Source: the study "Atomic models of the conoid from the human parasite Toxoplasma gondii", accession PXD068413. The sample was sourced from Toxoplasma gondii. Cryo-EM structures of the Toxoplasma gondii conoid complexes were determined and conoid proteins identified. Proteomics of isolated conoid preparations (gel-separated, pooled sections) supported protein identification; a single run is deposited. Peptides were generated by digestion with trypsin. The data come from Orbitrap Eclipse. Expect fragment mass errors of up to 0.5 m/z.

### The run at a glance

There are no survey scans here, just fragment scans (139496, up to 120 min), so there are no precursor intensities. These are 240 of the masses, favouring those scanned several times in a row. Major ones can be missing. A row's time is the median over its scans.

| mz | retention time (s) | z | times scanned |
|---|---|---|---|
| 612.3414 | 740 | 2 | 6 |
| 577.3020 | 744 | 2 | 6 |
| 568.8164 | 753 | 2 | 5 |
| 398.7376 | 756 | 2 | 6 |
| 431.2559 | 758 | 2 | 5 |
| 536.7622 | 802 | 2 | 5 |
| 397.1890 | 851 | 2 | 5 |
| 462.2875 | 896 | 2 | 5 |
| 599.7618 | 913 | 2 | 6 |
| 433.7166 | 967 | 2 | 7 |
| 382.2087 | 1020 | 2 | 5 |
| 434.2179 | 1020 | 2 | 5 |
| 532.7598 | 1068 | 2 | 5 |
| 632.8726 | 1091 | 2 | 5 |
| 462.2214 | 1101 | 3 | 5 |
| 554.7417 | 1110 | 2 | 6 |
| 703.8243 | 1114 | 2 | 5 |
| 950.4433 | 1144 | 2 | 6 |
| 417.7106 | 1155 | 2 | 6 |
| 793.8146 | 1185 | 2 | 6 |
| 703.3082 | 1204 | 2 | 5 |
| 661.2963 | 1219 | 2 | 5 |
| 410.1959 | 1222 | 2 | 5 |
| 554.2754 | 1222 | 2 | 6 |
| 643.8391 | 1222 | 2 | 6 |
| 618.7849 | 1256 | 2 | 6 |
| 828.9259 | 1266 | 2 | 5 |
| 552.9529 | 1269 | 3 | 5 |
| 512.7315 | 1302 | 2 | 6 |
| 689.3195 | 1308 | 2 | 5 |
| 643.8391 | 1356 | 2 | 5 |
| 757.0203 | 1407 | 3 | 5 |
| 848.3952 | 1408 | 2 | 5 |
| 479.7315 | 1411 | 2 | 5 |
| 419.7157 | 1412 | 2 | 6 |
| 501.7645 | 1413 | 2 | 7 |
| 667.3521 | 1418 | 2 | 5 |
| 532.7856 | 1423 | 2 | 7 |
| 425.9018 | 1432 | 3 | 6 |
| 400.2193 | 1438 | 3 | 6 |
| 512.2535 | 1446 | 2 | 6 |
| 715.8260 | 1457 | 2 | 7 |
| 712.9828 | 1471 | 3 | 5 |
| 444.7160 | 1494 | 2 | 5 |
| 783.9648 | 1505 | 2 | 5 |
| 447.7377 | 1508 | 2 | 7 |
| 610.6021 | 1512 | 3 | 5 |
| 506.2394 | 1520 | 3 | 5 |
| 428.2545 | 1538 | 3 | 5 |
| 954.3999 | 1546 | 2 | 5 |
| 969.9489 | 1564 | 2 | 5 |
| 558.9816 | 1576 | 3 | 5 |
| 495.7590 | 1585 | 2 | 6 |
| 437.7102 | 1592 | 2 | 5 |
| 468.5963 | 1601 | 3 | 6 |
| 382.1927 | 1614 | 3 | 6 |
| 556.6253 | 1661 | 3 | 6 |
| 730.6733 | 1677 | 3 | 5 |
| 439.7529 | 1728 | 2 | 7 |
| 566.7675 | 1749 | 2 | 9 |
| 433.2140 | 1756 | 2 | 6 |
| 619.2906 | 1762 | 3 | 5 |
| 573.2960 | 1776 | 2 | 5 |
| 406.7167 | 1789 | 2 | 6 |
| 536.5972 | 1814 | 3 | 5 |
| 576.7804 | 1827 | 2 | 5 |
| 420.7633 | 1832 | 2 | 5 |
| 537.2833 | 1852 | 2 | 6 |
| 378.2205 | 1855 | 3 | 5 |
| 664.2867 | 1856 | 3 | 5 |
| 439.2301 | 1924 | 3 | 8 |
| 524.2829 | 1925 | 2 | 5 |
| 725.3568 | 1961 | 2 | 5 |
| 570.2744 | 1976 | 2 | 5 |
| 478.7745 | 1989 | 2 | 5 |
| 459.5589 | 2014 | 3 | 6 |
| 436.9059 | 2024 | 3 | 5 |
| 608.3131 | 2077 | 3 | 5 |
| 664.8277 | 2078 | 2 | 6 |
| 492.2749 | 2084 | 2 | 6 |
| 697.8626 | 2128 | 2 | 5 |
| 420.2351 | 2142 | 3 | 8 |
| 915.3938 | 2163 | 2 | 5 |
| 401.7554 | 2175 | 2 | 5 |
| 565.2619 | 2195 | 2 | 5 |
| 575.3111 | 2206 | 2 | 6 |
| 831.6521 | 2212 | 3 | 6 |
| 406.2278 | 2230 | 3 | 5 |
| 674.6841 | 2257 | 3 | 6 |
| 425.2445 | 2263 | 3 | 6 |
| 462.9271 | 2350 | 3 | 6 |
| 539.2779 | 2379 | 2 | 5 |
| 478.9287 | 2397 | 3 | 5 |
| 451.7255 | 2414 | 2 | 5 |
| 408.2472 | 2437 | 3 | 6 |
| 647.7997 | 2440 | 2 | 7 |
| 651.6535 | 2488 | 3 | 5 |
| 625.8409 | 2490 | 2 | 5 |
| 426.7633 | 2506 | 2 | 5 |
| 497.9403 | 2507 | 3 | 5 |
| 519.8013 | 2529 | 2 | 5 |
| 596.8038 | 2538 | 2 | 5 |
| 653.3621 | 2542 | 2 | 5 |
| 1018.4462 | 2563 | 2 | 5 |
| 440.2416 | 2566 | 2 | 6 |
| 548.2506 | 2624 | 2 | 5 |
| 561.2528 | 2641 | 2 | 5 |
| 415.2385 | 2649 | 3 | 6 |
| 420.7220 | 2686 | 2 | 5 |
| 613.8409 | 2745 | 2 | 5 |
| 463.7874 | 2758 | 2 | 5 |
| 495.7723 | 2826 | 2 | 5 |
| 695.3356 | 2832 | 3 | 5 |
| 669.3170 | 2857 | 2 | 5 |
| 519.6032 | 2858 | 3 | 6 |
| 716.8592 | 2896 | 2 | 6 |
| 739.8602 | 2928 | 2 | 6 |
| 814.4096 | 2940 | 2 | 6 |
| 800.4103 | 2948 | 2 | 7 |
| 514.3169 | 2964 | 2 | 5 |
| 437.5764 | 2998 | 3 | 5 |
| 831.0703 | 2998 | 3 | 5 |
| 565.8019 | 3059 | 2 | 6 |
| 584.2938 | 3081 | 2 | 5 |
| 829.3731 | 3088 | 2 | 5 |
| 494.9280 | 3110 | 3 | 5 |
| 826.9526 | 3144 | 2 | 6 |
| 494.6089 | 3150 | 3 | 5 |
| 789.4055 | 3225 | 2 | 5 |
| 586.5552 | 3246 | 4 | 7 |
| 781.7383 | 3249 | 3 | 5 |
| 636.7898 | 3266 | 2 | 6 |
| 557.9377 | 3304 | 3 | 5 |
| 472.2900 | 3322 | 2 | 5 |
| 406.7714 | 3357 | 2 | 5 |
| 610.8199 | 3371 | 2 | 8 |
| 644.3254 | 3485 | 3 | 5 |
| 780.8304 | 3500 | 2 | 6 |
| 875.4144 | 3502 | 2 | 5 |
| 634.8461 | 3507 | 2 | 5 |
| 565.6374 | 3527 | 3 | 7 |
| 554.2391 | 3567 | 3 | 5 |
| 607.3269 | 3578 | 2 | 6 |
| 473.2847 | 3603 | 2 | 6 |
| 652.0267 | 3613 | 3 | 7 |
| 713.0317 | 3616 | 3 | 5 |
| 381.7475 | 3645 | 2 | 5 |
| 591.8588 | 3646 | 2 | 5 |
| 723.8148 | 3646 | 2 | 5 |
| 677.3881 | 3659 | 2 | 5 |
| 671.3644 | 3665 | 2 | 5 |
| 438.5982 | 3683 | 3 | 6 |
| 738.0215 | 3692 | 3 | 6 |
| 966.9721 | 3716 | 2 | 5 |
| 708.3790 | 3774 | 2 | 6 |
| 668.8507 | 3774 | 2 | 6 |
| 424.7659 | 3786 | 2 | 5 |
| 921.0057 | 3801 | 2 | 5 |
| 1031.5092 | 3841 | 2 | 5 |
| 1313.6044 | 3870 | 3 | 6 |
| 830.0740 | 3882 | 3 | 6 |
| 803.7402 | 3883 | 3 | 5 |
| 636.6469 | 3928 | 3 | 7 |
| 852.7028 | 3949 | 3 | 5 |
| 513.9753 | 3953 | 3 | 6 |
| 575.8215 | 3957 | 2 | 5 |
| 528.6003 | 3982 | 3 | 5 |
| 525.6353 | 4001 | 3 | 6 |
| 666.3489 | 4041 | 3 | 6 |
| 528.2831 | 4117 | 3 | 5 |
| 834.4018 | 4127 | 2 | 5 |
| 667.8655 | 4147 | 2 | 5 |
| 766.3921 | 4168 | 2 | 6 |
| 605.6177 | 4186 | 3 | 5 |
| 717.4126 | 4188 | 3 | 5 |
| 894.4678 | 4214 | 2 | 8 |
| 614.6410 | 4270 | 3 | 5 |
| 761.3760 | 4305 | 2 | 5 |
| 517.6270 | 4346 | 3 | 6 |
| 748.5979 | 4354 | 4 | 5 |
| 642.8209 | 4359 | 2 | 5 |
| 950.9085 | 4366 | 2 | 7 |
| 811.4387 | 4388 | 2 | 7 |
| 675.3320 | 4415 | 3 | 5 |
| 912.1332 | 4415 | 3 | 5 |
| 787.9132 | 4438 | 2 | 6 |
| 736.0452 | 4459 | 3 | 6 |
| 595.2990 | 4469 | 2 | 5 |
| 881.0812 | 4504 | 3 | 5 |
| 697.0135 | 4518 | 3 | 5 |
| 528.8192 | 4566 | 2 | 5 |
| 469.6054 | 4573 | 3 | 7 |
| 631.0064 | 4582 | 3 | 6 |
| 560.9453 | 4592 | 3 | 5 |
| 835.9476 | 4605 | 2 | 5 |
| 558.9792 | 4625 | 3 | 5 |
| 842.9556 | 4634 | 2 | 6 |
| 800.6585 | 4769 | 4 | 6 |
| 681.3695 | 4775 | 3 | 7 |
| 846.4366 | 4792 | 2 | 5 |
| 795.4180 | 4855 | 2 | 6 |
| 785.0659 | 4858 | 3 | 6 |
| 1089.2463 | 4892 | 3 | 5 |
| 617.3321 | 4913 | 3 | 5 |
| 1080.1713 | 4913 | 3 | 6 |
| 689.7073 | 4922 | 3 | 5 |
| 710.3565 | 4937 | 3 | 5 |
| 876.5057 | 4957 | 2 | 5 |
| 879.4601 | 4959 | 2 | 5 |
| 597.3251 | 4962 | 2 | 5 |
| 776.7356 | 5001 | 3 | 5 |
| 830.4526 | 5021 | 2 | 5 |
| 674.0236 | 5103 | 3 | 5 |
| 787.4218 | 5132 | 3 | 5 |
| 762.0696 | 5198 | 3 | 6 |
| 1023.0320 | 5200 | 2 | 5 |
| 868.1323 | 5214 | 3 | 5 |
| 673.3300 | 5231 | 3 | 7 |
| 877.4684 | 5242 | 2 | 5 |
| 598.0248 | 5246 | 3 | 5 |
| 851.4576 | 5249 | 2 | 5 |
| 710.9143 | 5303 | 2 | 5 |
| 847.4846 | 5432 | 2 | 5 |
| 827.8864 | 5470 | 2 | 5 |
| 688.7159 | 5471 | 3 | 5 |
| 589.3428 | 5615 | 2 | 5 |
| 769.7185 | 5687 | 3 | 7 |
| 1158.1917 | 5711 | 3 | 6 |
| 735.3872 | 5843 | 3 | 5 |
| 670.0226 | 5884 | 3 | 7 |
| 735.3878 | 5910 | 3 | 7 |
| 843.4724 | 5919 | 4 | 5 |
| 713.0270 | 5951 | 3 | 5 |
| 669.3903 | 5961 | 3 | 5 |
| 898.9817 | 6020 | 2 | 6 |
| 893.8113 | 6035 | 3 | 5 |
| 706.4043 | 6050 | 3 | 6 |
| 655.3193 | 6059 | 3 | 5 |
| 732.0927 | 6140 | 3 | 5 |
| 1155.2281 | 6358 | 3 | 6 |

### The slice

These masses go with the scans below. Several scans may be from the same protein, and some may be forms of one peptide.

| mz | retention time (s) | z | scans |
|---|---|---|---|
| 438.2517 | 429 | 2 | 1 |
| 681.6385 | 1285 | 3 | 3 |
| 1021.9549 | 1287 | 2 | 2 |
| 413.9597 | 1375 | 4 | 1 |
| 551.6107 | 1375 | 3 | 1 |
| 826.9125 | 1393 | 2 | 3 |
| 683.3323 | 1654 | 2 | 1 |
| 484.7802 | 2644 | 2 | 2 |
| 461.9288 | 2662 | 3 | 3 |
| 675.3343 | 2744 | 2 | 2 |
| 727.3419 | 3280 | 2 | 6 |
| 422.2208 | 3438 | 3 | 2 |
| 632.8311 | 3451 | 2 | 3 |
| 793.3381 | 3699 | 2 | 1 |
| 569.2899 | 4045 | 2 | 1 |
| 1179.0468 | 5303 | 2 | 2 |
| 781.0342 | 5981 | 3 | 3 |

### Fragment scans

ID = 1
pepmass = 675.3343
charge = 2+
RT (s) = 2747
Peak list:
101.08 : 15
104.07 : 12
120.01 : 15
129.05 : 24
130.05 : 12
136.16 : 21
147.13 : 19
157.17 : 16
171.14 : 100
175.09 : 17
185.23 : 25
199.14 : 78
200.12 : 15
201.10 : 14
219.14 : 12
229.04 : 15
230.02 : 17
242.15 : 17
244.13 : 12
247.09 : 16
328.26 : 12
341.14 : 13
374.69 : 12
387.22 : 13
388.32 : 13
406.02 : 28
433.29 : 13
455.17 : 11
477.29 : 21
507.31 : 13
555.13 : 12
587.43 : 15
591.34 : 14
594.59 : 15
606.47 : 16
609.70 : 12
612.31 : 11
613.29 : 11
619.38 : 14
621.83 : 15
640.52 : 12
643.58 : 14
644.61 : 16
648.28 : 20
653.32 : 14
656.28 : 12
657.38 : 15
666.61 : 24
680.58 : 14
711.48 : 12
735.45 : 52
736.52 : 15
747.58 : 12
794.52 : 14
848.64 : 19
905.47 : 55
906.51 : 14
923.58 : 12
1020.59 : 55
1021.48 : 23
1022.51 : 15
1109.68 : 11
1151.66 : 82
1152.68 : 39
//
Putative peptide: VVMDGIEEATTGK
ID confidence: high, 99%
What each peak is: 104.07 is imm. M | 147.13 is y(1) | 171.14 is a(2) | 199.14 is b(2) | 477.29 is y(5) | 606.47 is y(6) | 666.61 is parent-H2O++ | 735.45 is y(7) | 736.52 is y(7) isotope | 848.64 is y(8) | 905.47 is y(9) | 906.51 is y(9) isotope | 1020.59 is y(10) | 1021.48 is y(10) isotope | 1151.66 is y(11) | 1152.68 is y(11) isotope

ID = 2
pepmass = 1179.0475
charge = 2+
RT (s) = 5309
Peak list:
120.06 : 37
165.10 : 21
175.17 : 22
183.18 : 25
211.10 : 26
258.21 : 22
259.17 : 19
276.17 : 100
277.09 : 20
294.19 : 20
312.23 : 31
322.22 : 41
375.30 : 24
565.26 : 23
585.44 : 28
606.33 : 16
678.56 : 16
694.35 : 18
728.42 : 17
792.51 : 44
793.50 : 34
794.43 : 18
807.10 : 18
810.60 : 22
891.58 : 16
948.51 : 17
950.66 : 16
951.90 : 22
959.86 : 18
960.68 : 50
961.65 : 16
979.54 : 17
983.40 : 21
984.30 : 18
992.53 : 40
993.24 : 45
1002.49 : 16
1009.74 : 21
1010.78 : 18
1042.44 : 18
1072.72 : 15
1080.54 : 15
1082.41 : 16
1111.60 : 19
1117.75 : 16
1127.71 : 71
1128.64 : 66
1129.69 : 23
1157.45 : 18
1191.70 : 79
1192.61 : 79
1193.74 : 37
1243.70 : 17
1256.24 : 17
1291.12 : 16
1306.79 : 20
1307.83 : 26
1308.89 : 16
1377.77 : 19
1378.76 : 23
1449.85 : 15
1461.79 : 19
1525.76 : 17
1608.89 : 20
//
Putative peptide: FQVPLTFM[+15.9949]ADPSEALEAGDM[+15.9949]R
ID confidence: high, 99%
What each peak is: 175.17 is y(1) | 258.21 is b(2)-H2O | 276.17 is b(2) | 322.22 is y(2) | 375.30 is b(3) | 565.26 is y(5) | 585.44 is b(5) | 694.35 is y(6) | 1191.70 is y(11) | 1377.77 is y(13) | 1461.79 is b(13)-H2O

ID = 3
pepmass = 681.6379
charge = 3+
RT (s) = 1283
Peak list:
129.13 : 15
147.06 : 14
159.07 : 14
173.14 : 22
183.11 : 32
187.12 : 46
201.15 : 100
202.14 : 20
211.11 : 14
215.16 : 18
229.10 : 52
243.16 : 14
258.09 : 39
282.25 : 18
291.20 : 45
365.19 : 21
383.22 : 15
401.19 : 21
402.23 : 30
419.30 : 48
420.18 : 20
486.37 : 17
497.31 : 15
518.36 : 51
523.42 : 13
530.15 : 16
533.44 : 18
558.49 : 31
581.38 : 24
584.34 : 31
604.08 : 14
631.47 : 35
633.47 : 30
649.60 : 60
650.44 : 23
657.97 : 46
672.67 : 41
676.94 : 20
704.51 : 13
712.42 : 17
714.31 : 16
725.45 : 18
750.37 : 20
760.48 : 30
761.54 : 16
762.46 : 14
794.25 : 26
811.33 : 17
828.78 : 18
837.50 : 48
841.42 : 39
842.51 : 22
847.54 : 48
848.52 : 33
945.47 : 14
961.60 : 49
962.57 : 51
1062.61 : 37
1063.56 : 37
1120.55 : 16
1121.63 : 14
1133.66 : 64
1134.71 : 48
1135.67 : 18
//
Putative peptide: GEALSSEGDENIEQSQGHR
ID confidence: fairly high, 90%
What each peak is: 159.07 is a(2) | 187.12 is b(2) | 258.09 is b(3) | 497.31 is y(4) | 558.49 is y(15)+++ | 584.34 is y(5) | 712.42 is y(6) | 841.42 is y(7) | 842.51 is y(7) isotope

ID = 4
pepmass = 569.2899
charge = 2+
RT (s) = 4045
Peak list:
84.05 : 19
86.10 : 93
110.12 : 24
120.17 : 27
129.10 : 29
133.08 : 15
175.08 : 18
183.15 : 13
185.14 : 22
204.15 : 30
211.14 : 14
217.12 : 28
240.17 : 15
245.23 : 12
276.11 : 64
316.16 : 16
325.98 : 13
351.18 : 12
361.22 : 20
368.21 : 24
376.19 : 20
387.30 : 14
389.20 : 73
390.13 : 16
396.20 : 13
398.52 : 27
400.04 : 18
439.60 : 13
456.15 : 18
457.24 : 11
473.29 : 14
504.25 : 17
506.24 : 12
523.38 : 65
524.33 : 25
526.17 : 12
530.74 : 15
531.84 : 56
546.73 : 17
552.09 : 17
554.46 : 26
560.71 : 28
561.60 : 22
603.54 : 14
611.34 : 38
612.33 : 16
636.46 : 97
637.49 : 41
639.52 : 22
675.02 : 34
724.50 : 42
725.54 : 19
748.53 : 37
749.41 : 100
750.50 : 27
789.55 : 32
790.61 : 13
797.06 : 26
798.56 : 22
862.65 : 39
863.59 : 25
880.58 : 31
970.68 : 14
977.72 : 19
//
Putative peptide: C[+57.0215]DLLLFNSR
ID confidence: high, 99%
What each peak is: 86.10 is imm. L/I | 120.17 is imm. F | 133.08 is a(1) | 175.08 is y(1) | 245.23 is y(2)-NH3 | 276.11 is b(2) | 361.22 is a(3) | 376.19 is y(3) | 389.20 is b(3) | 390.13 is b(3) isotope | 523.38 is y(4) | 524.33 is y(4) isotope | 636.46 is y(5) | 637.49 is y(5) isotope | 749.41 is y(6) | 750.50 is y(6) isotope | 862.65 is y(7) | 863.59 is y(7) isotope | 977.72 is y(8)

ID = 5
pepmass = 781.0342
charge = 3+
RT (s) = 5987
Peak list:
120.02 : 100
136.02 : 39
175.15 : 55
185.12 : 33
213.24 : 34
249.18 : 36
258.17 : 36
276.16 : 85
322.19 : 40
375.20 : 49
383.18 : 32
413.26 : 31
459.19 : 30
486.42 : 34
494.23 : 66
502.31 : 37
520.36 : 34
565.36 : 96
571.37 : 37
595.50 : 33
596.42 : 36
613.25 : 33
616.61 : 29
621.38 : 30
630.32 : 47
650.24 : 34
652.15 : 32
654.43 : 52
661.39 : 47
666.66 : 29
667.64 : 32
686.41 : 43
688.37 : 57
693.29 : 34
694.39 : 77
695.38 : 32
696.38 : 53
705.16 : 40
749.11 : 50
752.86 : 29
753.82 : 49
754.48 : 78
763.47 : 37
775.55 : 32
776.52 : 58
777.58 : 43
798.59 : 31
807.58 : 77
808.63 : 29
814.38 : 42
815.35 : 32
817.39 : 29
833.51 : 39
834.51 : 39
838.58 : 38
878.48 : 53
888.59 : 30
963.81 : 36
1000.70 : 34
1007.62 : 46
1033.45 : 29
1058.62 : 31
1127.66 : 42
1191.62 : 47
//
Relative to scan 2, this peptide measures about 16.00 Da lighter. Recurring here: that scan's b(2), b(3), y(1), y(2), y(5), y(6) and y(11).
Putative peptide: FQVPLTFMADPSEALEAGDM[+15.9949]R
ID confidence: high, 99%
What each peak is: 175.15 is y(1) | 276.16 is b(2) | 322.19 is y(2) | 375.20 is b(3) | 494.23 is y(4) | 565.36 is y(5) | 596.42 is y(11)++ | 686.41 is b(6) | 694.39 is y(6) | 695.38 is y(6) isotope | 833.51 is b(7) | 878.48 is y(8) | 1007.62 is y(9) | 1033.45 is y(19)++ | 1191.62 is y(11)

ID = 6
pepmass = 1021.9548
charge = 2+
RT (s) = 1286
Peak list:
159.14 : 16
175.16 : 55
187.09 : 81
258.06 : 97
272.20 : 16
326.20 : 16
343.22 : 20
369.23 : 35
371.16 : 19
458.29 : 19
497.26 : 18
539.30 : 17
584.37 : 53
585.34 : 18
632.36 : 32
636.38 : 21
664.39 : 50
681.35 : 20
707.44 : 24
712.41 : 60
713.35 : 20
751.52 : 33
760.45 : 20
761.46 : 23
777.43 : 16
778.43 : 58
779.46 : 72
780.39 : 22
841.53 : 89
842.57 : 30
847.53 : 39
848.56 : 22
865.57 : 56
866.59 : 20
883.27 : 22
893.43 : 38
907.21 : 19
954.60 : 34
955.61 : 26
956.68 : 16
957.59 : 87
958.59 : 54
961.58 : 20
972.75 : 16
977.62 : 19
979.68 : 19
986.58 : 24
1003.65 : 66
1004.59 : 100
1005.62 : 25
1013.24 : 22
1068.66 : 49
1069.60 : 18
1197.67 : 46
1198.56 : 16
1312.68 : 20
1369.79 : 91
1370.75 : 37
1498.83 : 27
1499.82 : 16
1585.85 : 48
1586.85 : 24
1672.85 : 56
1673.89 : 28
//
The same neutral mass as scan 3, at another charge and at about the same time. Recurring here: scan 3's b(2), b(3), y(4), y(5), y(6) and y(7).
Putative peptide: GEALSSEGDENIEQSQGHR
ID confidence: high, 99%
What each peak is: 159.14 is a(2) | 175.16 is y(1) | 187.09 is b(2) | 258.06 is b(3) | 343.22 is a(4) | 369.23 is y(3) | 371.16 is b(4) | 458.29 is b(5) | 497.26 is y(4) | 584.37 is y(5) | 585.34 is y(5) isotope | 712.41 is y(6) | 841.53 is y(7) | 842.57 is y(7) isotope | 893.43 is y(16)++ | 954.60 is y(8) | 955.61 is y(8) isotope | 1013.24 is parent-H2O++ | 1068.66 is y(9) | 1069.60 is y(9) isotope | 1197.67 is y(10) | 1198.56 is y(10) isotope | 1312.68 is y(11) | 1369.79 is y(12) | 1370.75 is y(12) isotope | 1498.83 is y(13) | 1499.82 is y(13) isotope | 1585.85 is y(14) | 1586.85 is y(14) isotope | 1672.85 is y(15) | 1673.89 is y(15) isotope

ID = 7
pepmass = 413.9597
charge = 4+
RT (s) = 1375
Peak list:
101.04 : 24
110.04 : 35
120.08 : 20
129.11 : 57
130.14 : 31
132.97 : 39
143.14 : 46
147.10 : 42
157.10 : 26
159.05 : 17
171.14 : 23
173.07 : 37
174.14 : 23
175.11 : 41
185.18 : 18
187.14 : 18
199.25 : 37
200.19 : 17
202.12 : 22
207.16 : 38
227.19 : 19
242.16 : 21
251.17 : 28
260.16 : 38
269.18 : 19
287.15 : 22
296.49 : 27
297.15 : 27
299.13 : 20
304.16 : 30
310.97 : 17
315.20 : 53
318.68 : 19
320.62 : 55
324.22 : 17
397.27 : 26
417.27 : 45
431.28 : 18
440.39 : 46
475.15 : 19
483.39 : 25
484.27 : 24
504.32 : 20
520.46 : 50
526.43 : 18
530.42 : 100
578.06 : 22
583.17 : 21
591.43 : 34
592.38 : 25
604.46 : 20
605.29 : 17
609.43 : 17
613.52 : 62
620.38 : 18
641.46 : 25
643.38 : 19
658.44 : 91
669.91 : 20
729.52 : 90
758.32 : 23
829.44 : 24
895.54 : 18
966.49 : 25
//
Putative peptide: NSLIADC[+57.0215]GGRPDHLK
ID confidence: high, 99%
What each peak is: 110.04 is imm. H | 129.11 is y(1)-H2O | 147.10 is y(1) | 199.25 is y(3)++ | 202.12 is b(2) | 242.16 is y(2)-H2O | 260.16 is y(2) | 287.15 is a(3) | 297.15 is b(3)-H2O | 315.20 is b(3) | 397.27 is y(3) | 440.39 is y(8)++ | 520.46 is y(9)++ | 578.06 is y(10)++ | 609.43 is y(5) | 613.52 is y(11)++ | 669.91 is y(12)++

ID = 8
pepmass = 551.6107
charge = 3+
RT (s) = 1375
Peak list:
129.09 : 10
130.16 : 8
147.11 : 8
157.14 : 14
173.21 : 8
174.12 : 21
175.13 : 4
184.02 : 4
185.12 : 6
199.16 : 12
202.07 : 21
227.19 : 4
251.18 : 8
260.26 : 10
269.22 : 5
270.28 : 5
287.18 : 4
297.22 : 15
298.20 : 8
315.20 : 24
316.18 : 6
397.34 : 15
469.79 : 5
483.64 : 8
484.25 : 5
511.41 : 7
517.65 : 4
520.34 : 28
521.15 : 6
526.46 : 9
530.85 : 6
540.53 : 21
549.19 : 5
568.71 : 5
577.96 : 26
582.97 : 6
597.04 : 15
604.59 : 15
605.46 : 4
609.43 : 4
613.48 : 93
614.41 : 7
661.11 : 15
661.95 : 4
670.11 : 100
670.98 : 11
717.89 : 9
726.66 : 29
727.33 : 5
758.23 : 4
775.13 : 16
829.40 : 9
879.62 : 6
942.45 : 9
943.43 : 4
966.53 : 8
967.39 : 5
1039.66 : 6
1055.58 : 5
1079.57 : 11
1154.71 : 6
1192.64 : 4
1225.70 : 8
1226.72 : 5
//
Same neutral mass as scan 7, at another charge and at about the same time. Recurring here: scan 7's y(2), y(3), y(3)++, y(5), y(9)++, y(10)++, y(11)++ and y(12)++.
Putative peptide: NSLIADC[+57.0215]GGRPDHLK
ID confidence: high, 99%
What each peak is: 129.09 is y(1)-H2O | 147.11 is y(1) | 174.12 is a(2) | 184.02 is b(2)-H2O | 185.12 is b(2)-NH3 | 199.16 is y(3)++ | 202.07 is b(2) | 260.26 is y(2) | 287.18 is a(3) | 297.22 is b(3)-H2O | 315.20 is b(3) | 397.34 is y(3) | 520.34 is y(9)++ | 577.96 is y(10)++ | 604.59 is y(11)-H2O++ | 609.43 is y(5) | 613.48 is y(11)++ | 661.11 is y(12)-H2O++ | 670.11 is y(12)++ | 726.66 is y(13)++ | 879.62 is y(8) | 1039.66 is y(9) | 1154.71 is y(10) | 1225.70 is y(11) | 1226.72 is y(11) isotope

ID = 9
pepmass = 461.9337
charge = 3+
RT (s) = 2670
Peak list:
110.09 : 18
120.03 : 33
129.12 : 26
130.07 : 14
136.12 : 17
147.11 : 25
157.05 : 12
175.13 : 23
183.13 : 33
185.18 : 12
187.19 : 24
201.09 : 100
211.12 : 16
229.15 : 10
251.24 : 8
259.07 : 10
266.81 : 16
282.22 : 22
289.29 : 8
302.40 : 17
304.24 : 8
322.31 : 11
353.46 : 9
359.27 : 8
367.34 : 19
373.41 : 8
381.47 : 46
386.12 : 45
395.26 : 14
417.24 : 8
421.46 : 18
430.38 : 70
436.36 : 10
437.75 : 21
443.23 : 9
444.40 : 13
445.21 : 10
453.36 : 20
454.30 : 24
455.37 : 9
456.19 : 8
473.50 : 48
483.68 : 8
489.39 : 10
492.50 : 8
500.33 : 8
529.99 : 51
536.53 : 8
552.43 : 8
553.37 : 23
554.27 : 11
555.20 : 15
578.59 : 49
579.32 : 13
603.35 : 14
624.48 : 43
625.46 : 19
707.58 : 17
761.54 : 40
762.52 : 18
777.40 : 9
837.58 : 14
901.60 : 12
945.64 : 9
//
Putative peptide: DLPLAIHAVAHAR
ID confidence: high, 99%
What each peak is: 110.09 is imm. H | 175.13 is y(1) | 201.09 is a(2) | 211.12 is b(2)-H2O | 229.15 is b(2) | 381.47 is y(7)++ | 386.12 is y(11)+++ | 437.75 is y(8)++ | 454.30 is y(4) | 455.37 is y(4) isotope | 473.50 is y(9)++ | 492.50 is b(10)-H2O++ | 529.99 is y(10)++ | 553.37 is y(5) | 554.27 is y(5) isotope | 578.59 is y(11)++ | 624.48 is y(6) | 625.46 is y(6) isotope | 761.54 is y(7) | 762.52 is y(7) isotope | 945.64 is y(9)

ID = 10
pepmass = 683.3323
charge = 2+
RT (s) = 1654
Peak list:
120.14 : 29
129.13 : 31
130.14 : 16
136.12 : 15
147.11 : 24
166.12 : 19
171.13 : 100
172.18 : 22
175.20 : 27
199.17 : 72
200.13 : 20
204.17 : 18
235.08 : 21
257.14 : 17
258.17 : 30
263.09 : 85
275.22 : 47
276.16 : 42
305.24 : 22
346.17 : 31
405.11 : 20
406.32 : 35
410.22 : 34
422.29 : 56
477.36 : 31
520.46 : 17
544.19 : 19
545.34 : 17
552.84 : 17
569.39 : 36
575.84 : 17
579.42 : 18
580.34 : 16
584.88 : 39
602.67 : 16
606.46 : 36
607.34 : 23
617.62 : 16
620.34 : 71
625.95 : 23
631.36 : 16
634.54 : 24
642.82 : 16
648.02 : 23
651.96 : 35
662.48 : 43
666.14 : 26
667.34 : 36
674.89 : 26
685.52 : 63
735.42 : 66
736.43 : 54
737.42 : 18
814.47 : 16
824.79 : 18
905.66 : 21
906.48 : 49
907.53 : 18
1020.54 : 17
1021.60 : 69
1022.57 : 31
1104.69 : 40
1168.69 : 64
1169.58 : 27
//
Compared with scan 1, this peptide measures about 16.00 Da heavier. Shared peaks include scan 1's b(2), y(1), y(5), y(6), y(7), y(9) and y(10).
Putative peptide: VVM[+15.9949]DGIEEATTGK
ID confidence: high, 99%
What each peak is: 129.13 is y(1)-H2O | 147.11 is y(1) | 171.13 is a(2) | 199.17 is b(2) | 204.17 is y(2) | 305.24 is y(3) | 346.17 is b(3) | 406.32 is y(4) | 477.36 is y(5) | 606.46 is y(6) | 631.36 is b(6) | 735.42 is y(7) | 905.66 is y(9) | 1020.54 is y(10)

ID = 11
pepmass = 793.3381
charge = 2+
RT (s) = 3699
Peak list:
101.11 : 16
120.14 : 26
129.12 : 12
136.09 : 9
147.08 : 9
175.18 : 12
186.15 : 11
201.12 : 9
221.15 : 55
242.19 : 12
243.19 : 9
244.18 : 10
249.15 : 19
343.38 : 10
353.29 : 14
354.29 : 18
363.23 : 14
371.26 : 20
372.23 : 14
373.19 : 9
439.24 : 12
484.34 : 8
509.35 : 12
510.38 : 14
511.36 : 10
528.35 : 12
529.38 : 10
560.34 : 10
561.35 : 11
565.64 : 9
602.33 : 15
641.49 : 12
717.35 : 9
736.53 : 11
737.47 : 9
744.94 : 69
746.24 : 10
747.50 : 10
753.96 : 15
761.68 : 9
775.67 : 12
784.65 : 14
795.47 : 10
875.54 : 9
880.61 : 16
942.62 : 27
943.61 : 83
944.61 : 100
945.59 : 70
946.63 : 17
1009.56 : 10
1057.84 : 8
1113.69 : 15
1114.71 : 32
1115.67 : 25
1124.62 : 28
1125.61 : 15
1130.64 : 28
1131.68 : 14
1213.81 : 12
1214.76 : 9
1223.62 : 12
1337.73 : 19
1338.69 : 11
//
Putative peptide: TFNVDEYDYYEK
ID confidence: high, 99%
What each peak is: 120.14 is imm. F | 129.12 is y(1)-H2O | 136.09 is imm. Y | 147.08 is y(1) | 221.15 is a(2) | 249.15 is b(2) | 363.23 is b(3) | 439.24 is y(3) | 560.34 is b(5)-NH3 | 602.33 is y(4) | 717.35 is y(5) | 784.65 is parent-H2O++ | 880.61 is y(6) | 1009.56 is y(7) | 1124.62 is y(8) | 1125.61 is y(8) isotope | 1223.62 is y(9) | 1337.73 is y(10) | 1338.69 is y(10) isotope

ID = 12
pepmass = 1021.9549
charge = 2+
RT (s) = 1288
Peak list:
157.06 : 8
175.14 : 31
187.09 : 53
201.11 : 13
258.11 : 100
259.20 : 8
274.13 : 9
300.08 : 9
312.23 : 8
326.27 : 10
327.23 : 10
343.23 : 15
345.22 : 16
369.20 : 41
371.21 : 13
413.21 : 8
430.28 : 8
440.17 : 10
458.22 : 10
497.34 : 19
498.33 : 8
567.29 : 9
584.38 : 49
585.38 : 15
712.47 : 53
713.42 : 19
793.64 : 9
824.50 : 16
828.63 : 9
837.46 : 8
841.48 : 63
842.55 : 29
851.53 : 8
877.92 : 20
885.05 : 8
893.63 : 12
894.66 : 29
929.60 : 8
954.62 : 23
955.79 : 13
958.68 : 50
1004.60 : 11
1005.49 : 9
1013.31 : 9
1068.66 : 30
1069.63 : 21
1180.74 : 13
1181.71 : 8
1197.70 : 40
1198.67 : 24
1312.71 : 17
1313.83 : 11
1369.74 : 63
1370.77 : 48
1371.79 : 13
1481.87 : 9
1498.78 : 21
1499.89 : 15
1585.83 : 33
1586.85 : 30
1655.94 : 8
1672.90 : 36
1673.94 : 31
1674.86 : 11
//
The same precursor as scan 6 and at about the same time. The peaks in common include that scan's y(9), y(10), y(11), y(12), y(13), y(14), y(15) and y(16)++.
Putative peptide: GEALSSEGDENIEQSQGHR
ID confidence: high, 99%
What each peak is: 175.14 is y(1) | 187.09 is b(2) | 258.11 is b(3) | 312.23 is y(2) | 343.23 is a(4) | 369.20 is y(3) | 371.21 is b(4) | 430.28 is a(5) | 458.22 is b(5) | 497.34 is y(4) | 498.33 is y(4) isotope | 567.29 is y(5)-NH3 | 584.38 is y(5) | 585.38 is y(5) isotope | 712.47 is y(6) | 793.64 is y(14)++ | 824.50 is y(7)-NH3 | 841.48 is y(7) | 842.55 is y(7) isotope | 893.63 is y(16)++ | 954.62 is y(8) | 955.79 is y(8) isotope | 1013.31 is parent-H2O++ | 1068.66 is y(9) | 1069.63 is y(9) isotope | 1180.74 is y(10)-NH3 | 1181.71 is y(10)-NH3 isotope | 1197.70 is y(10) | 1198.67 is y(10) isotope | 1312.71 is y(11) | 1313.83 is y(11) isotope | 1369.74 is y(12) | 1370.77 is y(12) isotope | 1498.78 is y(13) | 1499.89 is y(13) isotope | 1585.83 is y(14) | 1586.85 is y(14) isotope | 1655.94 is y(15)-NH3 | 1672.90 is y(15) | 1673.94 is y(15) isotope | 1674.86 is b(16)

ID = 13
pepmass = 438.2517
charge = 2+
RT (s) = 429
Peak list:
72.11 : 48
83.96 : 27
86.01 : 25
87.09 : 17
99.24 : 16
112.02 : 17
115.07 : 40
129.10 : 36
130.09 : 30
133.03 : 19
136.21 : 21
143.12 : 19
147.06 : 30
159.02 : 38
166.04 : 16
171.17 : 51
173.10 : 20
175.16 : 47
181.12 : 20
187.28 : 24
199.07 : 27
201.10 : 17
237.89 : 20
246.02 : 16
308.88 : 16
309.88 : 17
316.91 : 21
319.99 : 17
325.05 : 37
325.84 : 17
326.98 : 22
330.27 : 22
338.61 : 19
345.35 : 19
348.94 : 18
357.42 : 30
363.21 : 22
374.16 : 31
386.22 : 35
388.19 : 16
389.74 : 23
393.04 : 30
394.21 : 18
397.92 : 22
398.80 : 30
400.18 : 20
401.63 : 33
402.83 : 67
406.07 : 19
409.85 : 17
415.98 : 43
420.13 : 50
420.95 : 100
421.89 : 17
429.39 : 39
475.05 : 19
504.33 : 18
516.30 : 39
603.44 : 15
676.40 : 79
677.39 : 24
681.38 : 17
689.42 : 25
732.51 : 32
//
Putative peptide: no peptide assigned

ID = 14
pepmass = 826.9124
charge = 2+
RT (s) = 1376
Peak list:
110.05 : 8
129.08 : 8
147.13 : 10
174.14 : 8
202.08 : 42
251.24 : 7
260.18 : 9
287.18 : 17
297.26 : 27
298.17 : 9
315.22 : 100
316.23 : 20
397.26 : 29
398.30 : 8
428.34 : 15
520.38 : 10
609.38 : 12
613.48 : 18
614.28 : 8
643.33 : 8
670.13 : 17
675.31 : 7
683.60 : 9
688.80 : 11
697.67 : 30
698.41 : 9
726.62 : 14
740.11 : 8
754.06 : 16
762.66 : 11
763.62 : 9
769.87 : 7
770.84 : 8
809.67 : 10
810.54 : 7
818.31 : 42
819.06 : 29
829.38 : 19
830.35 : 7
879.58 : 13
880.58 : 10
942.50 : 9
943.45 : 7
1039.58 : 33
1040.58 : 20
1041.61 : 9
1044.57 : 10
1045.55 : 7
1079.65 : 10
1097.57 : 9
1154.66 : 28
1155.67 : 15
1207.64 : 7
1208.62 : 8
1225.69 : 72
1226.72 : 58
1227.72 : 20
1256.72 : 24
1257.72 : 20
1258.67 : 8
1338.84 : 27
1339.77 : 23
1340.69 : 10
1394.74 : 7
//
Same neutral mass as scan 8, in a different charge state and at about the same time. Shared peaks include that scan's y(8), y(9), y(9)++, y(10), y(11), y(11)++, y(12)++ and y(13)++.
Putative peptide: NSLIADC[+57.0215]GGRPDHLK
ID confidence: high, 99%
What each peak is: 110.05 is imm. H | 129.08 is y(1)-H2O | 147.13 is y(1) | 174.14 is a(2) | 202.08 is b(2) | 260.18 is y(2) | 287.18 is a(3) | 297.26 is b(3)-H2O | 315.22 is b(3) | 397.26 is y(3) | 398.30 is y(3) isotope | 428.34 is b(4) | 520.38 is y(9)++ | 609.38 is y(5) | 613.48 is y(11)++ | 670.13 is y(12)++ | 726.62 is y(13)++ | 754.06 is b(14)++ | 769.87 is y(14)++ | 818.31 is parent-H2O++ | 879.58 is y(8) | 1039.58 is y(9) | 1040.58 is y(9) isotope | 1044.57 is b(10) | 1045.55 is b(10) isotope | 1154.66 is y(10) | 1155.67 is y(10) isotope | 1207.64 is y(11)-H2O | 1208.62 is y(11)-NH3 | 1225.69 is y(11) | 1226.72 is y(11) isotope | 1256.72 is b(12) | 1257.72 is b(12) isotope | 1338.84 is y(12) | 1339.77 is y(12) isotope

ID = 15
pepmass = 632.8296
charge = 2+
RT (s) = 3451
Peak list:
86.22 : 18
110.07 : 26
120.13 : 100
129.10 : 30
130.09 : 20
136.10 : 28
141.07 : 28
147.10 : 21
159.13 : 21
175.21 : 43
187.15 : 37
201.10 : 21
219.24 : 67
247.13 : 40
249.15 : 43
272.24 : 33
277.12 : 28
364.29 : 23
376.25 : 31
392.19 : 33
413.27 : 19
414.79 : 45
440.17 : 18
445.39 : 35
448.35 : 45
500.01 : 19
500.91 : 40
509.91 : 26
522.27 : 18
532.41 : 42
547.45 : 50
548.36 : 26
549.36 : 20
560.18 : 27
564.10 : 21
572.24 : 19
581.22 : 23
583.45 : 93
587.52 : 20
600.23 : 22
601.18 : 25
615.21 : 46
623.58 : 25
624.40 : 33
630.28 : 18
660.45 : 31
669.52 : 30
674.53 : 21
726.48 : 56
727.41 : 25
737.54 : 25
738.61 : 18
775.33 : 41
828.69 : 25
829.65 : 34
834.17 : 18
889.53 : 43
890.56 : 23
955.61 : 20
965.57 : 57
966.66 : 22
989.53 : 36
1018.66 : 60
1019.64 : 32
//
Putative peptide: VFEYGHFLPR
ID confidence: high, 99%
What each peak is: 86.22 is imm. L/I | 110.07 is imm. H | 120.13 is imm. F | 136.10 is imm. Y | 175.21 is y(1) | 219.24 is a(2) | 247.13 is b(2) | 272.24 is y(2) | 376.25 is b(3) | 445.39 is y(7)++ | 509.91 is y(8)++ | 532.41 is y(4) | 583.45 is y(9)++ | 669.52 is y(5) | 726.48 is y(6) | 727.41 is y(6) isotope | 889.53 is y(7) | 890.56 is y(7) isotope | 1018.66 is y(8) | 1019.64 is y(8) isotope

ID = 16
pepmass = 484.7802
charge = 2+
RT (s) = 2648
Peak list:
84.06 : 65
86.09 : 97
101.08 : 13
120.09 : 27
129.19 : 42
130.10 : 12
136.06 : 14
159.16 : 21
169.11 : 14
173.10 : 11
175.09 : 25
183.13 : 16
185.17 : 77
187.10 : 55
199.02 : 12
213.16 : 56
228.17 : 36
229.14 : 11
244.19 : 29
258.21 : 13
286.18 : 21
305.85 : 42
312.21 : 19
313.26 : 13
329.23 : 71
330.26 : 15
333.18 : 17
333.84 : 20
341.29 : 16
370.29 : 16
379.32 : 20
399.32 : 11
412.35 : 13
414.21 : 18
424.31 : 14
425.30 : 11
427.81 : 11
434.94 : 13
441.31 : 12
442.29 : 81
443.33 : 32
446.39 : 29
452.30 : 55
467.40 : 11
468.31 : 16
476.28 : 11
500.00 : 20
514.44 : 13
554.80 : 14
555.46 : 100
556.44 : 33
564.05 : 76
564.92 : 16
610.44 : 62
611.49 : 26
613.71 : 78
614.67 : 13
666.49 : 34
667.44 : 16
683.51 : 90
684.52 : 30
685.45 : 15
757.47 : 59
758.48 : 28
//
Putative peptide: DAVQIIPGR
ID confidence: high, 99%
What each peak is: 86.09 is imm. L/I | 159.16 is a(2) | 169.11 is b(2)-H2O | 175.09 is y(1) | 187.10 is b(2) | 258.21 is a(3) | 286.18 is b(3) | 312.21 is y(3)-NH3 | 329.23 is y(3) | 414.21 is b(4) | 442.29 is y(4) | 443.33 is y(4) isotope | 555.46 is y(5) | 556.44 is y(5) isotope | 683.51 is y(6) | 684.52 is y(6) isotope

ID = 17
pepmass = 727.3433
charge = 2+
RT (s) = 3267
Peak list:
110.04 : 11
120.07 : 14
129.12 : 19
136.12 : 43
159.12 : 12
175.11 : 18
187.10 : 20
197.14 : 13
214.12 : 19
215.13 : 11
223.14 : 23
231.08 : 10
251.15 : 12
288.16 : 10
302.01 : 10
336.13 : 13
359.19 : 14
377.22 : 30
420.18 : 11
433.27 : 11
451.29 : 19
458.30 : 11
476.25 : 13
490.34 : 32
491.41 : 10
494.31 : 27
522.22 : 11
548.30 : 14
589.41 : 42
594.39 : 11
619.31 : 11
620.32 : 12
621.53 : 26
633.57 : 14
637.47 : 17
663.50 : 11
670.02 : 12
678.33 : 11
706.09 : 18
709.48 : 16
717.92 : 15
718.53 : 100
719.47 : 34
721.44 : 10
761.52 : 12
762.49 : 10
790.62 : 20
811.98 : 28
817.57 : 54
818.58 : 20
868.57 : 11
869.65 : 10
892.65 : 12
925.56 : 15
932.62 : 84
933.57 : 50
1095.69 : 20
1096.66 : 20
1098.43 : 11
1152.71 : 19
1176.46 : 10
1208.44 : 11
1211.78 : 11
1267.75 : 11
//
Putative peptide: ADDGYDVEVITTR
ID confidence: high, 99%
What each peak is: 136.12 is imm. Y | 159.12 is a(2) | 175.11 is y(1) | 187.10 is b(2) | 359.19 is b(4) | 377.22 is y(3) | 490.34 is y(4) | 491.41 is y(4) isotope | 494.31 is a(5) | 522.22 is b(5) | 589.41 is y(5) | 619.31 is b(6)-H2O | 817.57 is y(7) | 818.58 is y(7) isotope | 932.62 is y(8) | 933.57 is y(8) isotope | 1095.69 is y(9) | 1152.71 is y(10) | 1267.75 is y(11)

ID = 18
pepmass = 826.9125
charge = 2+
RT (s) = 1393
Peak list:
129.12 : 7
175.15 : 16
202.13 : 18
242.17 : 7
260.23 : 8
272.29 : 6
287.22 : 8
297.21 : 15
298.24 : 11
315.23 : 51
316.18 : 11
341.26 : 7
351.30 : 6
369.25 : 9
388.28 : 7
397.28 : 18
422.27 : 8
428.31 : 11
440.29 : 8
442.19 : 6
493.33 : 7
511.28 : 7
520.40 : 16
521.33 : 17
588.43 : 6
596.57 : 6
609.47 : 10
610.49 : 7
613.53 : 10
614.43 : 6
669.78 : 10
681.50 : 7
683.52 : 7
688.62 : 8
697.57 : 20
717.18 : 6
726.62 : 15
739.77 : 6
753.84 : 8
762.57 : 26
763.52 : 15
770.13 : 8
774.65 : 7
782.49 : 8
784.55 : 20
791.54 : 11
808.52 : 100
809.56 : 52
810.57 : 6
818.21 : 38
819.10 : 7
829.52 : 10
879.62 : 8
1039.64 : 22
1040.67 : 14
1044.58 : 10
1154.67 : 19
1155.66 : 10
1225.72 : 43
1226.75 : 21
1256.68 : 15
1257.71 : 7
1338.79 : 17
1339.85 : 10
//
Same neutral mass as scan 8, in a different charge state and at about the same time. Recurring here: scan 8's y(5), y(8), y(9), y(9)++, y(10), y(11), y(11)++ and y(13)++.
Putative peptide: NSLIADC[+57.0215]GGRPDHLK
ID confidence: high, 99%
What each peak is: 129.12 is y(1)-H2O | 202.13 is b(2) | 260.23 is y(2) | 287.22 is a(3) | 297.21 is b(3)-H2O | 315.23 is b(3) | 397.28 is y(3) | 428.31 is b(4) | 440.29 is y(8)++ | 520.40 is y(9)++ | 609.47 is y(5) | 613.53 is y(11)++ | 614.43 is b(6) | 697.57 is b(13)++ | 726.62 is y(13)++ | 770.13 is y(14)++ | 818.21 is parent-H2O++ | 879.62 is y(8) | 1039.64 is y(9) | 1040.67 is y(9) isotope | 1044.58 is b(10) | 1154.67 is y(10) | 1155.66 is y(10) isotope | 1225.72 is y(11) | 1226.75 is y(11) isotope | 1256.68 is b(12) | 1257.71 is b(12) isotope | 1338.79 is y(12) | 1339.85 is y(12) isotope

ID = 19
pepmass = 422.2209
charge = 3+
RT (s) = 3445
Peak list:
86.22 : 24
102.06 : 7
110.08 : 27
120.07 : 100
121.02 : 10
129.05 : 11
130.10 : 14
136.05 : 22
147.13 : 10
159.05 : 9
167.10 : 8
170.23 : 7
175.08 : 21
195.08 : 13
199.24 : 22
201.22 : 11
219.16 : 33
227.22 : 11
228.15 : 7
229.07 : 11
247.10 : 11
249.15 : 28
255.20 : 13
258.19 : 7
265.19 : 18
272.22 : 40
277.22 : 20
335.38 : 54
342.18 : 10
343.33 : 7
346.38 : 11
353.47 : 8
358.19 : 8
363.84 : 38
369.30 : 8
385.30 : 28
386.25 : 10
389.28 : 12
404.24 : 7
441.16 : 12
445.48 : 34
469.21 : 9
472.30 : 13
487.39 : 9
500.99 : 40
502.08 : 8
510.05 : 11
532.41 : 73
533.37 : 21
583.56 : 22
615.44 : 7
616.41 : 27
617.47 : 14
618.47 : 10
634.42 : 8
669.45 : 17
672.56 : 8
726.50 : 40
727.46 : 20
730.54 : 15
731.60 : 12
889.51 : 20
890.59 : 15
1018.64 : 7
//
The same neutral mass as scan 15, at another charge and at about the same time. Recurring here: that scan's y(4), y(5), y(6), y(7), y(7)++, y(8), y(8)++ and y(9)++.
Putative peptide: VFEYGHFLPR
ID confidence: high, 99%
What each peak is: 86.22 is imm. L/I | 110.08 is imm. H | 120.07 is imm. F | 136.05 is imm. Y | 175.08 is y(1) | 219.16 is a(2) | 247.10 is b(2) | 255.20 is y(2)-NH3 | 272.22 is y(2) | 335.38 is y(5)++ | 363.84 is y(6)++ | 385.30 is y(3) | 386.25 is y(3) isotope | 445.48 is y(7)++ | 500.99 is y(8)-H2O++ | 510.05 is y(8)++ | 532.41 is y(4) | 533.37 is y(4) isotope | 583.56 is y(9)++ | 669.45 is y(5) | 726.50 is y(6) | 727.46 is y(6) isotope | 889.51 is y(7) | 1018.64 is y(8)

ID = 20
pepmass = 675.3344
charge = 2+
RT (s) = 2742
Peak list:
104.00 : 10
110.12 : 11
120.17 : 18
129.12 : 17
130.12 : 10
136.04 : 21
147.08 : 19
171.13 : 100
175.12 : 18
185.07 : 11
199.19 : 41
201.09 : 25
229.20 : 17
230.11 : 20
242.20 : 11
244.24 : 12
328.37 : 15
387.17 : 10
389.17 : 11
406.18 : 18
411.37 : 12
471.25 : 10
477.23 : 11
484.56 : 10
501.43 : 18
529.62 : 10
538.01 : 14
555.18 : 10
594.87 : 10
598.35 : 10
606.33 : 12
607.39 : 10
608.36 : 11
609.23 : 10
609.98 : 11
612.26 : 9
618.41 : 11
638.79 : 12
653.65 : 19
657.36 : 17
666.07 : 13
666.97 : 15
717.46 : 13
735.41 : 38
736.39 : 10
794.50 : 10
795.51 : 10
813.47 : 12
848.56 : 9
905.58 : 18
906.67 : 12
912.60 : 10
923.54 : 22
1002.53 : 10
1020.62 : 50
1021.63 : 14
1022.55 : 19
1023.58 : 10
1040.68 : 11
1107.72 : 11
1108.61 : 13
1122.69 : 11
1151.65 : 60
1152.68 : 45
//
The same precursor as scan 1 and at about the same time. Recurring here: that scan's y(1), y(5), y(6), y(7), y(8), y(9), y(10) and y(11).
Putative peptide: VVMDGIEEATTGK
ID confidence: high, 99%
What each peak is: 104.00 is imm. M | 129.12 is y(1)-H2O | 147.08 is y(1) | 171.13 is a(2) | 199.19 is b(2) | 389.17 is y(4)-NH3 | 406.18 is y(4) | 477.23 is y(5) | 606.33 is y(6) | 735.41 is y(7) | 736.39 is y(7) isotope | 848.56 is y(8) | 905.58 is y(9) | 906.67 is y(9) isotope | 1002.53 is y(10)-H2O | 1020.62 is y(10) | 1021.63 is y(10) isotope | 1151.65 is y(11) | 1152.68 is y(11) isotope

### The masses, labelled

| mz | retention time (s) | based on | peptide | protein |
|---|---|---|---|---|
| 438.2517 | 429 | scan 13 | not assigned | - |
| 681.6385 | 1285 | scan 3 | GEALSSEGDENIEQSQGHR | Alpha-1,3/1,6-mannosyltransferase ALG2 (S8F176) |
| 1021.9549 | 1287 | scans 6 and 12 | GEALSSEGDENIEQSQGHR | Alpha-1,3/1,6-mannosyltransferase ALG2 (S8F176) |
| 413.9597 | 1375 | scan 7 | NSLIADC[+57.0215]GGRPDHLK | Endonuclease/exonuclease/phosphatase family protein (A0A125YFF2) |
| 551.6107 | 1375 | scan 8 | NSLIADC[+57.0215]GGRPDHLK | Endonuclease/exonuclease/phosphatase family protein (A0A125YFF2) |
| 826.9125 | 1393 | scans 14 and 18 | NSLIADC[+57.0215]GGRPDHLK | Endonuclease/exonuclease/phosphatase family protein (A0A125YFF2) |
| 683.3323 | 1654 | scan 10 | VVM[+15.9949]DGIEEATTGK | Alpha-1,3/1,6-mannosyltransferase ALG2 (S8F176) |
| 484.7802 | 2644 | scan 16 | DAVQIIPGR | protein-tyrosine-phosphatase (A0A125YZF0) |
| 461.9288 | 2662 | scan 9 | DLPLAIHAVAHAR | Alpha-1,3/1,6-mannosyltransferase ALG2 (S8F176) |
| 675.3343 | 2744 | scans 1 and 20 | VVMDGIEEATTGK | Alpha-1,3/1,6-mannosyltransferase ALG2 (S8F176) |
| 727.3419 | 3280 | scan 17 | ADDGYDVEVITTR | Alpha-1,3/1,6-mannosyltransferase ALG2 (S8F176) |
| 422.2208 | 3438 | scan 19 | VFEYGHFLPR | Alpha-1,3/1,6-mannosyltransferase ALG2 (S8F176) |
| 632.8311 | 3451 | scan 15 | VFEYGHFLPR | Alpha-1,3/1,6-mannosyltransferase ALG2 (S8F176) |
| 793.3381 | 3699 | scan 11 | TFNVDEYDYYEK | protein-tyrosine-phosphatase (A0A125YZF0) |
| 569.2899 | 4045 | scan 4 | C[+57.0215]DLLLFNSR | Alpha-1,3/1,6-mannosyltransferase ALG2 (S8F176) |
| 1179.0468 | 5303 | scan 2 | FQVPLTFM[+15.9949]ADPSEALEAGDM[+15.9949]R | Endonuclease/exonuclease/phosphatase family protein (A0A125YFF2) |
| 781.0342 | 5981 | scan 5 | FQVPLTFMADPSEALEAGDM[+15.9949]R | Endonuclease/exonuclease/phosphatase family protein (A0A125YFF2) |

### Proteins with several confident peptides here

- Scans 1, 3, 4, 6, 9, 10, 12, 15, 17, 19 and 20: 6 peptides of Alpha-1,3/1,6-mannosyltransferase ALG2 (TGME49_227790, S8F176). These scans cover residues 5-23, 80-92, 109-118, 201-222 and 295-307 of its 462 residues.
- Scans 2, 5, 7, 8, 14 and 18: 2 peptides of Endonuclease/exonuclease/phosphatase family protein (TGME49_293190, A0A125YFF2). These scans cover residues 638-658 and 663-677 of its 682 residues.
- Scans 11 and 16: 2 peptides of protein-tyrosine-phosphatase (TGME49_314430, A0A125YZF0). These scans cover residues 18-26 and 170-181 of its 479 residues.